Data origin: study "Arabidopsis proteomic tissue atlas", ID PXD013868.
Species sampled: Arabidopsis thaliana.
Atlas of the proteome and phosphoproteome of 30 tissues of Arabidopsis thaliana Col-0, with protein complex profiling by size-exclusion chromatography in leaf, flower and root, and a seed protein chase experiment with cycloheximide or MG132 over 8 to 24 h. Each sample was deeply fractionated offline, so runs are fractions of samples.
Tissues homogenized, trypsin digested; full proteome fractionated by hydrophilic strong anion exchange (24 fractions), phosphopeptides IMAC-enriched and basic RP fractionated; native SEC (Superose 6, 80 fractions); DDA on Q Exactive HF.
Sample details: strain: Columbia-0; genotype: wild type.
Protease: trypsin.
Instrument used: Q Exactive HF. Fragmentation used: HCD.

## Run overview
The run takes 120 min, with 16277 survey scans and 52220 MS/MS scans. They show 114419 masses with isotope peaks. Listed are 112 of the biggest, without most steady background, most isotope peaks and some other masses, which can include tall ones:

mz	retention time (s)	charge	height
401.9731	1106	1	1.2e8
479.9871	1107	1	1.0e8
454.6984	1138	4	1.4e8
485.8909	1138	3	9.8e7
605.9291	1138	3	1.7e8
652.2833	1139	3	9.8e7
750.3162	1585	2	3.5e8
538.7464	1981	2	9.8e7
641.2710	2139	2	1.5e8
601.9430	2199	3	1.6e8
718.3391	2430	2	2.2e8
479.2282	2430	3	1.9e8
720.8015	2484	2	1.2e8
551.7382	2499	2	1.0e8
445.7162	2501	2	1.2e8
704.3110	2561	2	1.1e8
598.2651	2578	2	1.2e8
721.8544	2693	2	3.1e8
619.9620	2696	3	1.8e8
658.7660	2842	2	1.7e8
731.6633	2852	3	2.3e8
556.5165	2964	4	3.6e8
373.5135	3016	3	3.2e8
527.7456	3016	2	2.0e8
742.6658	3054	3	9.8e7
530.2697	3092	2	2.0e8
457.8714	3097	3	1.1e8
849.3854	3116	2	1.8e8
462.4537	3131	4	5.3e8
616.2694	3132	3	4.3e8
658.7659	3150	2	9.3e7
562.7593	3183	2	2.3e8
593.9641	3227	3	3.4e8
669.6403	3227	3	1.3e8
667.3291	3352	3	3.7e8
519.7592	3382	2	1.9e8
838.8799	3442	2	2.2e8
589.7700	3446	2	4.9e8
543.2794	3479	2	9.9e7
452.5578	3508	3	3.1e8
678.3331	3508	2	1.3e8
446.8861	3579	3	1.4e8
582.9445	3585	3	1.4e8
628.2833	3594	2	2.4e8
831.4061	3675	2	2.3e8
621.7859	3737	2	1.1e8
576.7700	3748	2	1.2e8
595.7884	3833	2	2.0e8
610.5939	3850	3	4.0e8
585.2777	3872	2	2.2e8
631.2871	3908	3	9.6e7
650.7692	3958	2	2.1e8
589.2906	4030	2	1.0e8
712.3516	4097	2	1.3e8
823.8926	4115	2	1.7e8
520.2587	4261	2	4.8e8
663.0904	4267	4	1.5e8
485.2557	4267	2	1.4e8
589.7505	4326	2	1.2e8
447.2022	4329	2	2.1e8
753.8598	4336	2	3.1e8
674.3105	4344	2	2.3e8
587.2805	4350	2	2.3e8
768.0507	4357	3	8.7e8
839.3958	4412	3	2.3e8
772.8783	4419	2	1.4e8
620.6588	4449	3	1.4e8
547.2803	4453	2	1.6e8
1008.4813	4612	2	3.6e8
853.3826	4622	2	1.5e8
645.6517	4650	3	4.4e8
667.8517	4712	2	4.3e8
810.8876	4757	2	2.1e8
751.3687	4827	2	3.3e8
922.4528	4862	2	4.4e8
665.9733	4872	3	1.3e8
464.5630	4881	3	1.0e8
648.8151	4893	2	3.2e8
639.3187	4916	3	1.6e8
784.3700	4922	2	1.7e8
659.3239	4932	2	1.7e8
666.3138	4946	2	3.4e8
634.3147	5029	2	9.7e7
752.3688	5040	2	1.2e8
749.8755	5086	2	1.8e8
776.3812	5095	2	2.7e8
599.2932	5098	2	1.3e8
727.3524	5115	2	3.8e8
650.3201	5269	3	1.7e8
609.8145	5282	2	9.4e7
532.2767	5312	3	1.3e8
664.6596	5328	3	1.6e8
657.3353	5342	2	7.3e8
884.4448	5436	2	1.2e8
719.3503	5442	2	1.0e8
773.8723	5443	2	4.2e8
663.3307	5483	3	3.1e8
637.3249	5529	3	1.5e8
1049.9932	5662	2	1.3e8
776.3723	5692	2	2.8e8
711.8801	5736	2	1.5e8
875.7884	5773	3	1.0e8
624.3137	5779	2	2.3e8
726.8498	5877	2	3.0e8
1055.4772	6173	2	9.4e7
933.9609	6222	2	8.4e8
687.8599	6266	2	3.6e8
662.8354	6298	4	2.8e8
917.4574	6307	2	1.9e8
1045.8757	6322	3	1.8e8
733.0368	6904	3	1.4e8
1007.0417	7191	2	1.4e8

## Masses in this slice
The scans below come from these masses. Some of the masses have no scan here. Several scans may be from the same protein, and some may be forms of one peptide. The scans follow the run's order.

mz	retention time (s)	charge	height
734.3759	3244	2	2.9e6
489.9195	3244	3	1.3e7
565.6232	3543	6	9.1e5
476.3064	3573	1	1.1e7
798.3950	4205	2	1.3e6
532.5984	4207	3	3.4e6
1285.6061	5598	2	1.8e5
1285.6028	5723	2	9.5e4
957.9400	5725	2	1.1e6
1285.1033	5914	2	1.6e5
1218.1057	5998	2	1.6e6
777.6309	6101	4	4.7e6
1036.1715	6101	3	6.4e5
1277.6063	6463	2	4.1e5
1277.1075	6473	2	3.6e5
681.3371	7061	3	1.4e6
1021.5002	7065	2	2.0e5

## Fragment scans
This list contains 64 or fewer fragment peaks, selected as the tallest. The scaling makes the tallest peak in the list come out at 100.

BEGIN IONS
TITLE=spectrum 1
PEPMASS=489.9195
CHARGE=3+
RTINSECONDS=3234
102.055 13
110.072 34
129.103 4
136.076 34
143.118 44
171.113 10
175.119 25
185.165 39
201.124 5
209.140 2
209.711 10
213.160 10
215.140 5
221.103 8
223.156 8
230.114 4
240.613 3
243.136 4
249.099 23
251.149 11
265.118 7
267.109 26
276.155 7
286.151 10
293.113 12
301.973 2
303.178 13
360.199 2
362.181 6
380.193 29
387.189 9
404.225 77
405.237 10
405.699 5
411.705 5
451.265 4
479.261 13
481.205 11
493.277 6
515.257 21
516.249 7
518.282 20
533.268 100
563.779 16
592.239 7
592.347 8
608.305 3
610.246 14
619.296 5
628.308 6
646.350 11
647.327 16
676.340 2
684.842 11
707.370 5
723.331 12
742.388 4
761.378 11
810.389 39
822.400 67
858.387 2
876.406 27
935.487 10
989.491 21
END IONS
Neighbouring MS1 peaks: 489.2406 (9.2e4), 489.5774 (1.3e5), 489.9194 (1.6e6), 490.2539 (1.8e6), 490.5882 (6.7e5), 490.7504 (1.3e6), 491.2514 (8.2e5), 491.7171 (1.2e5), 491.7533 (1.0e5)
Proposed peptide: VLEHIDDIETQR (99%)
From: Pumilio homolog 4 (APUM4, Q9SS47)
Interpreted peaks:
- y1 +R, 175.119
- y2 +Q, 303.178
- y3 +T, 404.225
- y4 +E, 533.268
- y5 +I, 646.350
- y6 +D, 761.378
- y7 +D, 876.406
- y8 +I, 989.491
- y9++ +H, 563.779
- y11++ +LE, 684.842
- b2 +VL, 213.160
- b4 +EH, 479.261
- b5 +I, 592.347
- b6 +D, 707.370
- b7 +D, 822.400
- b7++, 411.705
- b8 +I, 935.487
- b11++ +ETQ, 647.327
- y2-NH3, 286.151
- y4-H2O, 515.257
- y10-H2O++, 619.296
- a2, 185.165
- a4, 451.265
- int(LE-CO), 215.140
- int(HI-CO), 223.156
- int(TQ), 230.114
- int(LE), 243.136
- int(EH-H2O), 249.099
- int(HI), 251.149
- int(EH), 267.109
- int(LEH-H2O), 362.181
- int(LEH), 380.193
- int(HIDD), 481.205
- int(LEHI), 493.277
- immonium E, 102.055
- immonium H, 110.072

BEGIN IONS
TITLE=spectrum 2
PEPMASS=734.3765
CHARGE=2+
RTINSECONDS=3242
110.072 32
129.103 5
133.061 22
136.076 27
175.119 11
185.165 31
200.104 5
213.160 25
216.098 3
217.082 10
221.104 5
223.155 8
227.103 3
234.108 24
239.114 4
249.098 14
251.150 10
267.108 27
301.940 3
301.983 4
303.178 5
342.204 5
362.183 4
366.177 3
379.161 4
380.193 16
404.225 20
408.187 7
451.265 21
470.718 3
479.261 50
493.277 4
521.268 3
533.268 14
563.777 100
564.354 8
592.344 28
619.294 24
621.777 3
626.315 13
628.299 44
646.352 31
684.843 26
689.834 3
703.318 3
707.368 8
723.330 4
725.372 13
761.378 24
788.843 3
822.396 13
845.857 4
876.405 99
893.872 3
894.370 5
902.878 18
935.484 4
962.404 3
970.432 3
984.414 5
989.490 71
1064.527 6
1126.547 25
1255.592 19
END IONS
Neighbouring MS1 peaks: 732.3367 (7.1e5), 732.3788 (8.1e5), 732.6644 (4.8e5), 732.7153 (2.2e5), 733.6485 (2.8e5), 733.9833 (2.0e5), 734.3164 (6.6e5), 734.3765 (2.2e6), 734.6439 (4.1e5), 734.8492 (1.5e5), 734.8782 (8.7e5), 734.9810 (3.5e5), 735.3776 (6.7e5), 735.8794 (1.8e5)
The same neutral mass as scan 1, in a different charge state and at about the same time. Recurring here: that scan's y3, y4, y5, y6, y7, y8, y9++ and y11++.
Proposed peptide: VLEHIDDIETQR (99%)
From: Pumilio homolog 4 (APUM4, Q9SS47)
Interpreted peaks:
- y1 +R, 175.119
- y2 +Q, 303.178
- y3 +T, 404.225
- y4 +E, 533.268
- y5 +I, 646.352
- y6 +D, 761.378
- y7 +D, 876.405
- y8 +I, 989.490
- y9 +H, 1126.547
- y9++, 563.777
- y10 +E, 1255.592
- y10++, 628.299
- y11++ +L, 684.843
- b2 +VL, 213.160
- b3 +E, 342.204
- b4 +H, 479.261
- b5 +I, 592.344
- b6 +D, 707.368
- b7 +D, 822.396
- b8 +I, 935.484
- b9 +E, 1064.527
- y10-H2O++, 619.294
- a2, 185.165
- a4, 451.265
- a5, 564.354
- p-H2O++, 725.372
- int(HI-CO), 223.155
- int(EH-CO), 239.114
- int(EH-H2O), 249.098
- int(HI), 251.150
- int(EH), 267.108
- int(LEH-H2O), 362.183
- int(HID), 366.177
- int(LEH), 380.193
- int(LEHI), 493.277
- immonium H, 110.072

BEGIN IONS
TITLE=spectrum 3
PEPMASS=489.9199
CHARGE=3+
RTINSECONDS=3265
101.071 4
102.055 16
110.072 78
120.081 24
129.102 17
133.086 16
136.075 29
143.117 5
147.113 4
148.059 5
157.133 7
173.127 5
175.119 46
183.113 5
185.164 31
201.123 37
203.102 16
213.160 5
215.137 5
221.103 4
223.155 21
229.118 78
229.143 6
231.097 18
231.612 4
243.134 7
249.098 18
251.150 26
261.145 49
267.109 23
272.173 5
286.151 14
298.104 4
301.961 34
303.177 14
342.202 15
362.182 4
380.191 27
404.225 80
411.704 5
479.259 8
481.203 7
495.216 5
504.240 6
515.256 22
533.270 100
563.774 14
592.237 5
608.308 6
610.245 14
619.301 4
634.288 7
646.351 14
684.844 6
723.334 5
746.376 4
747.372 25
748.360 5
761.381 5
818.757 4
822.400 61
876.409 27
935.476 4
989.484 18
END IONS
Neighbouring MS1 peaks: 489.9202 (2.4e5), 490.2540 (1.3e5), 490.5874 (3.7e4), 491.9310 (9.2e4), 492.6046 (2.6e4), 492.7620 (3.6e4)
Same neutral mass as scan 2, at another charge and at about the same time. Recurring here: that scan's y3, y4, y5, y6, y7, y8, y9++ and y11++.
Proposed peptide: VLEHIDDIETQR (99%)
From: Pumilio homolog 4 (APUM4, Q9SS47)
Interpreted peaks:
- y1 +R, 175.119
- y2 +Q, 303.177
- y3 +T, 404.225
- y4 +E, 533.270
- y5 +I, 646.351
- y6 +D, 761.381
- y7 +D, 876.409
- y8 +I, 989.484
- y9++ +H, 563.774
- y11++ +LE, 684.844
- b2 +VL, 213.160
- b3 +E, 342.202
- b4 +H, 479.259
- b7 +IDD, 822.400
- b7++, 411.704
- b8 +I, 935.476
- y2-NH3, 286.151
- y4-H2O, 515.256
- y10-H2O++, 619.301
- a2, 185.164
- int(ID-CO), 201.123
- int(ET-CO), 203.102
- int(LE-CO), 215.137
- int(HI-CO), 223.155
- int(ID), 229.118
- int(ET), 231.097
- int(LE), 243.134
- int(EH-H2O), 249.098
- int(HI), 251.150
- int(EH), 267.109
- int(LEH-H2O), 362.182
- int(LEH), 380.191
- int(HIDD), 481.203
- int(EHID), 495.216
- immonium Q, 101.071
- immonium E, 102.055
- immonium H, 110.072

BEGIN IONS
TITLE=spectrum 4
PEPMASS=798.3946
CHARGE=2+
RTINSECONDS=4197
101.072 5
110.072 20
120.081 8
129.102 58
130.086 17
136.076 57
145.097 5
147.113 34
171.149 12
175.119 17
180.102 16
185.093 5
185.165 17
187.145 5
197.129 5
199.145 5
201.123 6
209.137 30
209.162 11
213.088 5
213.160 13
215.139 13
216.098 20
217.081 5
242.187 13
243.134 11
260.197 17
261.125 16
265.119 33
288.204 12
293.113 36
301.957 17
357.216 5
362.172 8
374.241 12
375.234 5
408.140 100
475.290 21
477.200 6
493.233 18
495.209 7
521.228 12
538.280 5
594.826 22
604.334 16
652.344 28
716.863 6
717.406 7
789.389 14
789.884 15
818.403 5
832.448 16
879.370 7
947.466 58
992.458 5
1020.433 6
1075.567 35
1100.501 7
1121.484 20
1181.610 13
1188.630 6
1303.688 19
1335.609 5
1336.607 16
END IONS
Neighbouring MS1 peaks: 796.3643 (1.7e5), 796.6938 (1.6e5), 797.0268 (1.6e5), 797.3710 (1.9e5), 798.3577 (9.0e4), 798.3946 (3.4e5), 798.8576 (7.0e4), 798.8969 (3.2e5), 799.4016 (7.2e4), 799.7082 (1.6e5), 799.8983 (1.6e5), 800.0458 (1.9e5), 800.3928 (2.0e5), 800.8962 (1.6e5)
Proposed peptide: YEDLKDDIETNLK (99%)
From: Cytosolic sulfotransferase 15 (SOT15, Q8L5A7)
Interpreted peaks:
- y1 +K, 147.113
- y2 +L, 260.197
- y3 +N, 374.241
- y4 +T, 475.290
- y5 +E, 604.334
- y6 +I, 717.406
- y7 +D, 832.448
- y8 +D, 947.466
- y9 +K, 1075.567
- y9++, 538.280
- y10 +L, 1188.630
- y10++, 594.826
- y11 +D, 1303.688
- y11++, 652.344
- y12++ +E, 716.863
- b2 +YE, 293.113
- b3 +D, 408.140
- b4 +L, 521.228
- b7 +KDD, 879.370
- b8 +I, 992.458
- b9 +E, 1121.484
- b11 +TN, 1336.607
- y1-H2O, 129.102
- y1-NH3, 130.086
- y2-H2O, 242.187
- y3-NH3, 357.216
- a2, 265.119
- a4, 493.233
- p-H2O++, 789.389
- p-NH3++, 789.884
- int(IE-CO), 215.139
- int(TN), 216.098
- int(IE), 243.134
- immonium Y, 136.076

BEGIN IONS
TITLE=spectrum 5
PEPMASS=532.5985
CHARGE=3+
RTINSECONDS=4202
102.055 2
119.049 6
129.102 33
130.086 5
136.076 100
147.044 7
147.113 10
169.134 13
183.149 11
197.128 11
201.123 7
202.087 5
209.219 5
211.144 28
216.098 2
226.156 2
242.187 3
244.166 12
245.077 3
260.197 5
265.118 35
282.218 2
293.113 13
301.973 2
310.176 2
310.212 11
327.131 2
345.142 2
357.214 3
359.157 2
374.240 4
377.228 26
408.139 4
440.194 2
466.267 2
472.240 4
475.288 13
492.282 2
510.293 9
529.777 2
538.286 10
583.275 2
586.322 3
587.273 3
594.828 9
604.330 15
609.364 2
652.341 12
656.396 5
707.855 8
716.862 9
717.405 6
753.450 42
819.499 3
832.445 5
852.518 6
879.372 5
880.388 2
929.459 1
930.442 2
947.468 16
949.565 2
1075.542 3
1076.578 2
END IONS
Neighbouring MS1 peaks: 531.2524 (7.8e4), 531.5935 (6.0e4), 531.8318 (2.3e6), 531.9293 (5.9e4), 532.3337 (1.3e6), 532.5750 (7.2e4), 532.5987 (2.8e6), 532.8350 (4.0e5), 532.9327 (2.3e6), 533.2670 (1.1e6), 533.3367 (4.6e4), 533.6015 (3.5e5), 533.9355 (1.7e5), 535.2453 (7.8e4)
The same neutral mass as scan 4, at another charge and at about the same time. The peaks in common include scan 4's y4, y5, y7, y8, y9++, y10++, y11++ and y12++.
Proposed peptide: YEDLKDDIETNLK (99%)
From: Cytosolic sulfotransferase 15 (SOT15, Q8L5A7)
Interpreted peaks:
- y1 +K, 147.113
- y2 +L, 260.197
- y3 +N, 374.240
- y4 +T, 475.288
- y5 +E, 604.330
- y7 +DI, 832.445
- y8 +D, 947.468
- y9++ +K, 538.286
- y10++ +L, 594.828
- y11++ +D, 652.341
- y12++ +E, 716.862
- b2 +YE, 293.113
- b3 +D, 408.139
- b7, 879.372
- b7++, 440.194
- y1-H2O, 129.102
- y1-NH3, 130.086
- y2-H2O, 242.187
- y3-NH3, 357.214
- y5-H2O, 586.322
- y8-H2O, 929.459
- y8-NH3, 930.442
- y9-NH3++, 529.777
- y12-H2O++, 707.855
- a2, 265.118
- int(TN), 216.098
- int(ED), 245.077
- int(ETN-H2O), 327.131
- int(ETN), 345.142
- int(KDD), 359.157
- int(DLKD), 472.240
- immonium E, 102.055
- immonium Y, 136.076

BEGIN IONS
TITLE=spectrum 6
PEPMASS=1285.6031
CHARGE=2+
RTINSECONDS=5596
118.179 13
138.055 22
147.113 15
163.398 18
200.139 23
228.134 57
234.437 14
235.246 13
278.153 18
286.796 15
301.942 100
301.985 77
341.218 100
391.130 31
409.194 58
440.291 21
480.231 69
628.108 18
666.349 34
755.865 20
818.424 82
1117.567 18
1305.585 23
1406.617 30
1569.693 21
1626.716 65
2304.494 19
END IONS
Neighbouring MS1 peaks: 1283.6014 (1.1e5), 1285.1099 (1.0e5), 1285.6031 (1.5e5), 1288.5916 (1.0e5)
Proposed peptide: QVLVNEM[Oxidation]LGYTDENEPLQAMMK with an M+1 precursor (95%)
From: Pumilio homolog 4 (APUM4, Q9SS47)
Interpreted peaks:
- y1 +K, 147.113
- y2 +M, 278.153
- y3 +M, 409.194
- y4 +A, 480.231
- y7 +PLQ, 818.424
- y11, 1305.585
- y12 +T, 1406.617
- y13 +Y, 1569.693
- y14 +G, 1626.716
- b2 +QV, 228.134
- b3 +L, 341.218
- b4 +V, 440.291
- b6-NH3, 666.349
- a2, 200.139
- int(NEM[Oxidation]), 391.130

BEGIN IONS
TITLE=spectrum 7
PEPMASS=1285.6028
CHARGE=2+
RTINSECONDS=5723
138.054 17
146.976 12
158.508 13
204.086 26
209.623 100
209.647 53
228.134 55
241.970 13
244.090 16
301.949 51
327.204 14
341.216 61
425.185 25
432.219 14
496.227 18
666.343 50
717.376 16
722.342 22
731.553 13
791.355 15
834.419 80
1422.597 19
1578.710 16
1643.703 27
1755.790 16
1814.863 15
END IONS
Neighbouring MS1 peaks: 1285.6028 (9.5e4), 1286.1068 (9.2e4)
Proposed peptide: QVLVNEMLGYTDENEPLQAMM[Oxidation]K with an M+1 precursor (50%) or QVLVNEMLGYTDENEPLQAM[Oxidation]MK with an M+1 precursor (40%)
Same sequence; the site is what is uncertain.
From: Pumilio homolog 4 (APUM4, Q9SS47)
Interpreted peaks for the first candidate:
- y3 +MM[Oxidation]K, 425.185
- y4 +A, 496.227
- y7 +PLQ, 834.419
- y12, 1422.597
- y15 +LGY, 1755.790
- b2 +QV, 228.134
- b3 +L, 341.216
- y14-CH4SO, 1578.710
- b6-NH3, 666.343
- int(NE), 244.090
- int(LVN), 327.204

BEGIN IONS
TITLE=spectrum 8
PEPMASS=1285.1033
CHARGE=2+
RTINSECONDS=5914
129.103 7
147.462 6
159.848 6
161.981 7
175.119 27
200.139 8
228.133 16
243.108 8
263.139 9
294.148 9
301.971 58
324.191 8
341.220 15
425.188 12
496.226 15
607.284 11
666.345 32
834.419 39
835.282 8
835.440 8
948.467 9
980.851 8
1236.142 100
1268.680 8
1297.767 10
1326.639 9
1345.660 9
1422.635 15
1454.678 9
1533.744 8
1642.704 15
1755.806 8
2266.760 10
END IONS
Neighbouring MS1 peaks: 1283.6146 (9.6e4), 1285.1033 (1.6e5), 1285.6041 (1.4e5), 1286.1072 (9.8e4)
Proposed peptide: QVLVNEMLGYTDENEPLQAMM[Oxidation]K (85%) or QVLVNEMLGYTDENEPLQAM[Oxidation]MK (5%)
Same sequence; the site is what is uncertain.
From: Pumilio homolog 4 (APUM4, Q9SS47)
Interpreted peaks for the first candidate:
- y2 +M[Oxidation]K, 294.148
- y3 +M, 425.188
- y4 +A, 496.226
- y7 +PLQ, 834.419
- y12, 1422.635
- y14 +GY, 1642.704
- y15 +L, 1755.806
- b2 +QV, 228.133
- b3 +L, 341.220
- y1-H2O, 129.103
- b3-NH3, 324.191
- b6-NH3, 666.345
- b12-H2O, 1345.660
- a2, 200.139

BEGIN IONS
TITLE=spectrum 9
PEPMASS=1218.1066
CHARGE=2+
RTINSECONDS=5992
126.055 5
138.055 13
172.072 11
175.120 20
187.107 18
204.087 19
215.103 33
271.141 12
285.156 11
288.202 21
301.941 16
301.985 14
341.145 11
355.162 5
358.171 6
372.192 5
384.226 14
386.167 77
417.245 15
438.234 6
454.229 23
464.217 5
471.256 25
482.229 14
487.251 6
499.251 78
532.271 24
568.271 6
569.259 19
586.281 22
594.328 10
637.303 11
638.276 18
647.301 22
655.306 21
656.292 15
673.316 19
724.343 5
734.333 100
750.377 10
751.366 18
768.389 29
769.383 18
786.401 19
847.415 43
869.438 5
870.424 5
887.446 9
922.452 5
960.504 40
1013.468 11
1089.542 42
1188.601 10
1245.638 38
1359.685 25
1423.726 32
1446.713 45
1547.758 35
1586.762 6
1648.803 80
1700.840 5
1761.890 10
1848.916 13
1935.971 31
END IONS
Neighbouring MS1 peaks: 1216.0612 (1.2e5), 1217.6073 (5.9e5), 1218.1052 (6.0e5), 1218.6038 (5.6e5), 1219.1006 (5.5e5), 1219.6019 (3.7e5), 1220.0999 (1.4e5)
Proposed peptide: DVGNISSITTSNGVELLSDDELR with an M+1 precursor (99%)
From: Pumilio homolog 4 (APUM4, Q9SS47)
Interpreted peaks:
- y1 +R, 175.120
- y2 +L, 288.202
- y3 +E, 417.245
- y4 +D, 532.271
- y5 +D, 647.301
- y6 +S, 734.333
- y7 +L, 847.415
- y8 +L, 960.504
- y9 +E, 1089.542
- y10 +V, 1188.601
- y11 +G, 1245.638
- y12 +N, 1359.685
- y13 +S, 1446.713
- y14 +T, 1547.758
- y15 +T, 1648.803
- y16 +I, 1761.890
- y17 +S, 1848.916
- y18 +S, 1935.971
- b2 +DV, 215.103
- b4 +GN, 386.167
- b5 +I, 499.251
- b6 +S, 586.281
- b7 +S, 673.316
- b8 +I, 786.401
- b9 +T, 887.446
- b5-NH3, 482.229
- b6-H2O, 568.271
- b6-NH3, 569.259
- b7-H2O, 655.306
- b7-NH3, 656.292
- b8-H2O, 768.389
- b8-NH3, 769.383
- b9-H2O, 869.438
- b9-NH3, 870.424
- a2, 187.107
- a4, 358.171
- a5, 471.256
- int(GN), 172.072
- int(VGN), 271.141
- int(GNI), 285.156
- int(VGNI), 384.226

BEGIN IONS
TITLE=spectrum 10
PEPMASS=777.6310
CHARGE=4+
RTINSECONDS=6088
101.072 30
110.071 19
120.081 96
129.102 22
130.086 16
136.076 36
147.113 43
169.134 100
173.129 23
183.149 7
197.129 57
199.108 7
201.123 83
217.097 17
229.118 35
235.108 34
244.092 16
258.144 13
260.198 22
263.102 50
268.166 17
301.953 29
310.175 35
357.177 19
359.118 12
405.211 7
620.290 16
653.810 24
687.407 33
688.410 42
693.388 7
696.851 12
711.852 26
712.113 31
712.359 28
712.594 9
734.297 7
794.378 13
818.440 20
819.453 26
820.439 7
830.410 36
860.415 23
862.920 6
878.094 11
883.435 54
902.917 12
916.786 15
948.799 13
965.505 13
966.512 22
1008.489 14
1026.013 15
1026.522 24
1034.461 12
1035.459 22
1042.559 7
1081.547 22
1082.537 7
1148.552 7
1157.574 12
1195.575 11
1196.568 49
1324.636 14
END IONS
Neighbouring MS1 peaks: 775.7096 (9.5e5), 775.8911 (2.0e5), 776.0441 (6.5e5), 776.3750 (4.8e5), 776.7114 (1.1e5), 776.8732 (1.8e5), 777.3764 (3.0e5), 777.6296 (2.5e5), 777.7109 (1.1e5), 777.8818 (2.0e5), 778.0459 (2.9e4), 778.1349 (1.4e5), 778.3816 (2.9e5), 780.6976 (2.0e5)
Proposed peptide: FDPVASSTNHPLFTSNPHDLVPFFEYK with an M+1 precursor (90%)
From: Cytosolic sulfotransferase 15 (SOT15, Q8L5A7)
Interpreted peaks:
- y1 +K, 147.113
- y2 +Y, 310.175
- y6, 830.410
- y8 +LV, 1042.559
- y9 +D, 1157.574
- y17++, 1026.013
- y23++, 1324.636
- y23+++, 883.435
- y25+++ +PV, 948.799
- y25++++, 711.852
- b2 +FD, 263.102
- y1-H2O, 129.102
- y1-NH3, 130.086
- a2, 235.108
- int(VAS), 258.144
- int(PVA), 268.166
- immonium H, 110.071
- immonium F, 120.081
- immonium Y, 136.076
- y17++ 13C, 1026.522

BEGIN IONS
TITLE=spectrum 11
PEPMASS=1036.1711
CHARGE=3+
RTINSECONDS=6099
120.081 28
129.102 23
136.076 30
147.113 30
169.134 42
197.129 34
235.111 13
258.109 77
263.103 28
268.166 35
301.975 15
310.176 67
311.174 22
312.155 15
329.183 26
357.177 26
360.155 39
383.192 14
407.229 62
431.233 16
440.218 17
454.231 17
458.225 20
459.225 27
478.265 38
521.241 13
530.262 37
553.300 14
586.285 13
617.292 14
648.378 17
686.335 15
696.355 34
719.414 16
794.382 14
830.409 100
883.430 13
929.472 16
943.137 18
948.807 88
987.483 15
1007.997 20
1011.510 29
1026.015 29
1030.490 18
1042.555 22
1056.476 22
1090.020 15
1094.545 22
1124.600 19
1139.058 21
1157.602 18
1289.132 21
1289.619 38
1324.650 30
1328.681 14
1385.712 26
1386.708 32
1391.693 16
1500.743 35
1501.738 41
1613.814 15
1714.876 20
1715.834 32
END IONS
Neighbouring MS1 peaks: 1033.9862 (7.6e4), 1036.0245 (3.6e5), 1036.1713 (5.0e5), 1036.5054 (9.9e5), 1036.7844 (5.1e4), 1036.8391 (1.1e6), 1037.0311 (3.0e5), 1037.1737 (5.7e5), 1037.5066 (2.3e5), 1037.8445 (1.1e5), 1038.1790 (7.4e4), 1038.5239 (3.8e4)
Proposed peptide: FDPVASSTNHPLFTSNPHDLVPFFEYK (99%)
From: Cytosolic sulfotransferase 15 (SOT15, Q8L5A7)
Interpreted peaks:
- y1 +K, 147.113
- y2 +Y, 310.176
- y4 +FE, 586.285
- y6 +PF, 830.409
- y7 +V, 929.472
- y8 +L, 1042.555
- y9 +D, 1157.602
- y11 +PH, 1391.693
- y11++, 696.355
- y17++, 1026.015
- y18++ +H, 1094.545
- y22++, 1289.132
- y23++ +A, 1324.650
- y25+++ +PV, 948.807
- b2 +FD, 263.103
- b3 +P, 360.155
- b4 +V, 459.225
- b5 +A, 530.262
- b6 +S, 617.292
- b10, 1056.476
- b21++, 1139.058
- y1-H2O, 129.102
- a2, 235.111
- p-NH3+++, 1030.490
- int(PV-CO), 169.134
- int(PV), 197.129
- int(PVA), 268.166
- int(DPV), 312.155
- int(DPVA), 383.192
- int(PFFE), 521.241
- immonium F, 120.081
- immonium Y, 136.076

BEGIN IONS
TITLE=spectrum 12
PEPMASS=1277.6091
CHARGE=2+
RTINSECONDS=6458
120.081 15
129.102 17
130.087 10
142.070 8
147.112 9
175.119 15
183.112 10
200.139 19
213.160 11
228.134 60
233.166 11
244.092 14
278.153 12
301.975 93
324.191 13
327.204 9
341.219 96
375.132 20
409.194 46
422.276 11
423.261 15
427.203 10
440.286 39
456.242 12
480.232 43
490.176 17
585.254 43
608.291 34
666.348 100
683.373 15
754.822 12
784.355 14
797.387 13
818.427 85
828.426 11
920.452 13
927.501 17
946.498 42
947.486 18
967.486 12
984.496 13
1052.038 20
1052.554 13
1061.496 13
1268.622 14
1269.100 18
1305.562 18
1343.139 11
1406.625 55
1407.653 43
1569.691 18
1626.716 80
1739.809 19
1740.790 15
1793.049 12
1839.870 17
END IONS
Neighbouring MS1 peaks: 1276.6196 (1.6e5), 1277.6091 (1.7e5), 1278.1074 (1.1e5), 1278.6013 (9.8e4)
Proposed peptide: QVLVNEMLGYTDENEPLQAMMK with an M+1 precursor (99%)
From: Pumilio homolog 4 (APUM4, Q9SS47)
Interpreted peaks:
- y1 +K, 147.112
- y2 +M, 278.153
- y3 +M, 409.194
- y4 +A, 480.232
- y5 +Q, 608.291
- y7 +PL, 818.427
- y12, 1406.625
- y13 +Y, 1569.691
- y14 +G, 1626.716
- y15 +L, 1739.809
- b2 +QV, 228.134
- b3 +L, 341.219
- b4 +V, 440.286
- b6 +NE, 683.373
- b8 +ML, 927.501
- y1-H2O, 129.102
- y1-NH3, 130.087
- b3-NH3, 324.191
- b4-H2O, 422.276
- b4-NH3, 423.261
- b6-NH3, 666.348
- b7-NH3, 797.387
- b9-NH3, 967.486
- a2, 200.139
- int(VL), 213.160
- int(NE), 244.092
- int(LVN), 327.204
- int(NEM), 375.132
- int(LVNE), 456.242

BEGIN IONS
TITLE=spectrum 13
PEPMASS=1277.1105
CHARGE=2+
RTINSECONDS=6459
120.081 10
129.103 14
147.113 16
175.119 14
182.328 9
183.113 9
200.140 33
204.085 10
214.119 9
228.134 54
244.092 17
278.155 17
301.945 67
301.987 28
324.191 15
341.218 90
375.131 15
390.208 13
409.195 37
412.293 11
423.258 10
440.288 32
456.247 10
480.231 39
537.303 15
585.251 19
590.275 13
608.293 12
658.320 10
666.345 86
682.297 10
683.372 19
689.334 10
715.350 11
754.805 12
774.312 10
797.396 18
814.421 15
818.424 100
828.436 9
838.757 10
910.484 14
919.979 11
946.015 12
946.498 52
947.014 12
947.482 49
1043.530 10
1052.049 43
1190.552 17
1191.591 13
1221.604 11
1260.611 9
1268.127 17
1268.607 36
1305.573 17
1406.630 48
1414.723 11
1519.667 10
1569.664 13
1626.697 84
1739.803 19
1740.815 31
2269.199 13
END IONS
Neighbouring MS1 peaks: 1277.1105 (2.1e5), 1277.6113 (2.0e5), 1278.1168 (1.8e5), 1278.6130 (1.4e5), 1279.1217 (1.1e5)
Relative to scan 8, the neutral mass is about 15.99 Da lighter. The peaks in common include scan 8's b2 and b3. Shifted by that mass: scan 8's y2 to 278.155, y3 to 409.195, y4 to 480.231, y7 to 818.424, y12 to 1406.630.
Proposed peptide: QVLVNEMLGYTDENEPLQAMMK (99%)
From: Pumilio homolog 4 (APUM4, Q9SS47)
Interpreted peaks:
- y1 +K, 147.113
- y2 +M, 278.155
- y3 +M, 409.195
- y4 +A, 480.231
- y5 +Q, 608.293
- y7 +PL, 818.424
- y8 +E, 947.482
- y10 +EN, 1190.552
- y11 +D, 1305.573
- y12 +T, 1406.630
- y14 +GY, 1626.697
- y15 +L, 1739.803
- b2 +QV, 228.134
- b3 +L, 341.218
- b4 +V, 440.288
- b6 +NE, 683.372
- b7 +M, 814.421
- y1-H2O, 129.103
- b3-NH3, 324.191
- b4-NH3, 423.258
- b5-NH3, 537.303
- b6-NH3, 666.345
- b7-NH3, 797.396
- b8-NH3, 910.484
- a2, 200.140
- a4, 412.293
- p-NH3++, 1268.607
- int(VN), 214.119
- int(NE), 244.092
- int(NEM), 375.131
- int(LVNE), 456.247
- y15 13C, 1740.815

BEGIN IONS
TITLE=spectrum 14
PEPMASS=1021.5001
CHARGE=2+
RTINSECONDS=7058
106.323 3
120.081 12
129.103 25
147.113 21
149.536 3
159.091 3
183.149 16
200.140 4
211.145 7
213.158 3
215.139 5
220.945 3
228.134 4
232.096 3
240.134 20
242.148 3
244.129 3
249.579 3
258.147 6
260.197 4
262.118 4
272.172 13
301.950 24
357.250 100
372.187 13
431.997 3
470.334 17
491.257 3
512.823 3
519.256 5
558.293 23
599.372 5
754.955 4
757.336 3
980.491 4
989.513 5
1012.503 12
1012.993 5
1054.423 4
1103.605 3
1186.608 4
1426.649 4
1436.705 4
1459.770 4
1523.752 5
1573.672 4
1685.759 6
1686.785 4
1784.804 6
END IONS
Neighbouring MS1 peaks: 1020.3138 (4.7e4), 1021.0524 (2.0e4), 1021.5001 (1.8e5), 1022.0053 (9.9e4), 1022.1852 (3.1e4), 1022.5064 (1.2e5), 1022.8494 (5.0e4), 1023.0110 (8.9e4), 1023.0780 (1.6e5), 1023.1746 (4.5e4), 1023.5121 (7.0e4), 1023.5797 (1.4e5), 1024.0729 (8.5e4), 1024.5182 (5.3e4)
Proposed peptide: EKNFSWM[Oxidation]DIFEEIPIK (99%)
From: Eukaryotic translation initiation factor 3 subunit H (TIF3H1, Q9C5Z2)
Interpreted peaks:
- y1 +K, 147.113
- y2 +I, 260.197
- y3 +P, 357.250
- y4 +I, 470.334
- y5 +E, 599.372
- y9, 1103.605
- y11 +WM[Oxidation], 1436.705
- y12 +S, 1523.752
- b2 +EK, 258.147
- b3 +N, 372.187
- b4 +F, 519.256
- b8, 1054.423
- b13, 1685.759
- y1-H2O, 129.103
- b2-H2O, 240.134
- p-H2O++, 1012.503
- p-NH3++, 1012.993
- int(IP-CO), 183.149
- int(IP), 211.145
- int(NF), 262.118
- immonium F, 120.081
- immonium W, 159.091

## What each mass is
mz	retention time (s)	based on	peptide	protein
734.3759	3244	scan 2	VLEHIDDIETQR	APUM4
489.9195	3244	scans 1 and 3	VLEHIDDIETQR	APUM4
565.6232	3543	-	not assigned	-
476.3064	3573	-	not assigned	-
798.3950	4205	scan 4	YEDLKDDIETNLK	SOT15
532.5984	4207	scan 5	YEDLKDDIETNLK	SOT15
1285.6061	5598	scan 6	QVLVNEM[Oxidation]LGYTDENEPLQAMMK with an M+1 precursor	APUM4
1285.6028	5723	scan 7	QVLVNEMLGYTDENEPLQAMM[Oxidation]K with an M+1 precursor (site uncertain)	APUM4
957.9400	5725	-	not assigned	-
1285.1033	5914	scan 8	QVLVNEMLGYTDENEPLQAMM[Oxidation]K (site uncertain)	APUM4
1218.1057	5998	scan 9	DVGNISSITTSNGVELLSDDELR with an M+1 precursor	APUM4
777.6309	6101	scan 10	FDPVASSTNHPLFTSNPHDLVPFFEYK with an M+1 precursor	SOT15
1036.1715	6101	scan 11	FDPVASSTNHPLFTSNPHDLVPFFEYK	SOT15
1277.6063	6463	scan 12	QVLVNEMLGYTDENEPLQAMMK with an M+1 precursor	APUM4
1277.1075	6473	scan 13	QVLVNEMLGYTDENEPLQAMMK	APUM4
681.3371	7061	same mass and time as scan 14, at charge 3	EKNFSWM[Oxidation]DIFEEIPIK	TIF3H1
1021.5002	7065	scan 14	EKNFSWM[Oxidation]DIFEEIPIK	TIF3H1

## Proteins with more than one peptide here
- Scans 1, 2, 3, 6, 7, 8, 9, 12 and 13: 3 peptides of Pumilio homolog 4 (APUM4, Q9SS47). These scans cover residues 86-108, 829-840 and 912-933 of its 1003 residues.
- Scans 4, 5, 10 and 11: 2 peptides of Cytosolic sulfotransferase 15 (SOT15, Q8L5A7). These scans cover residues 120-146 and 256-268 of its 359 residues.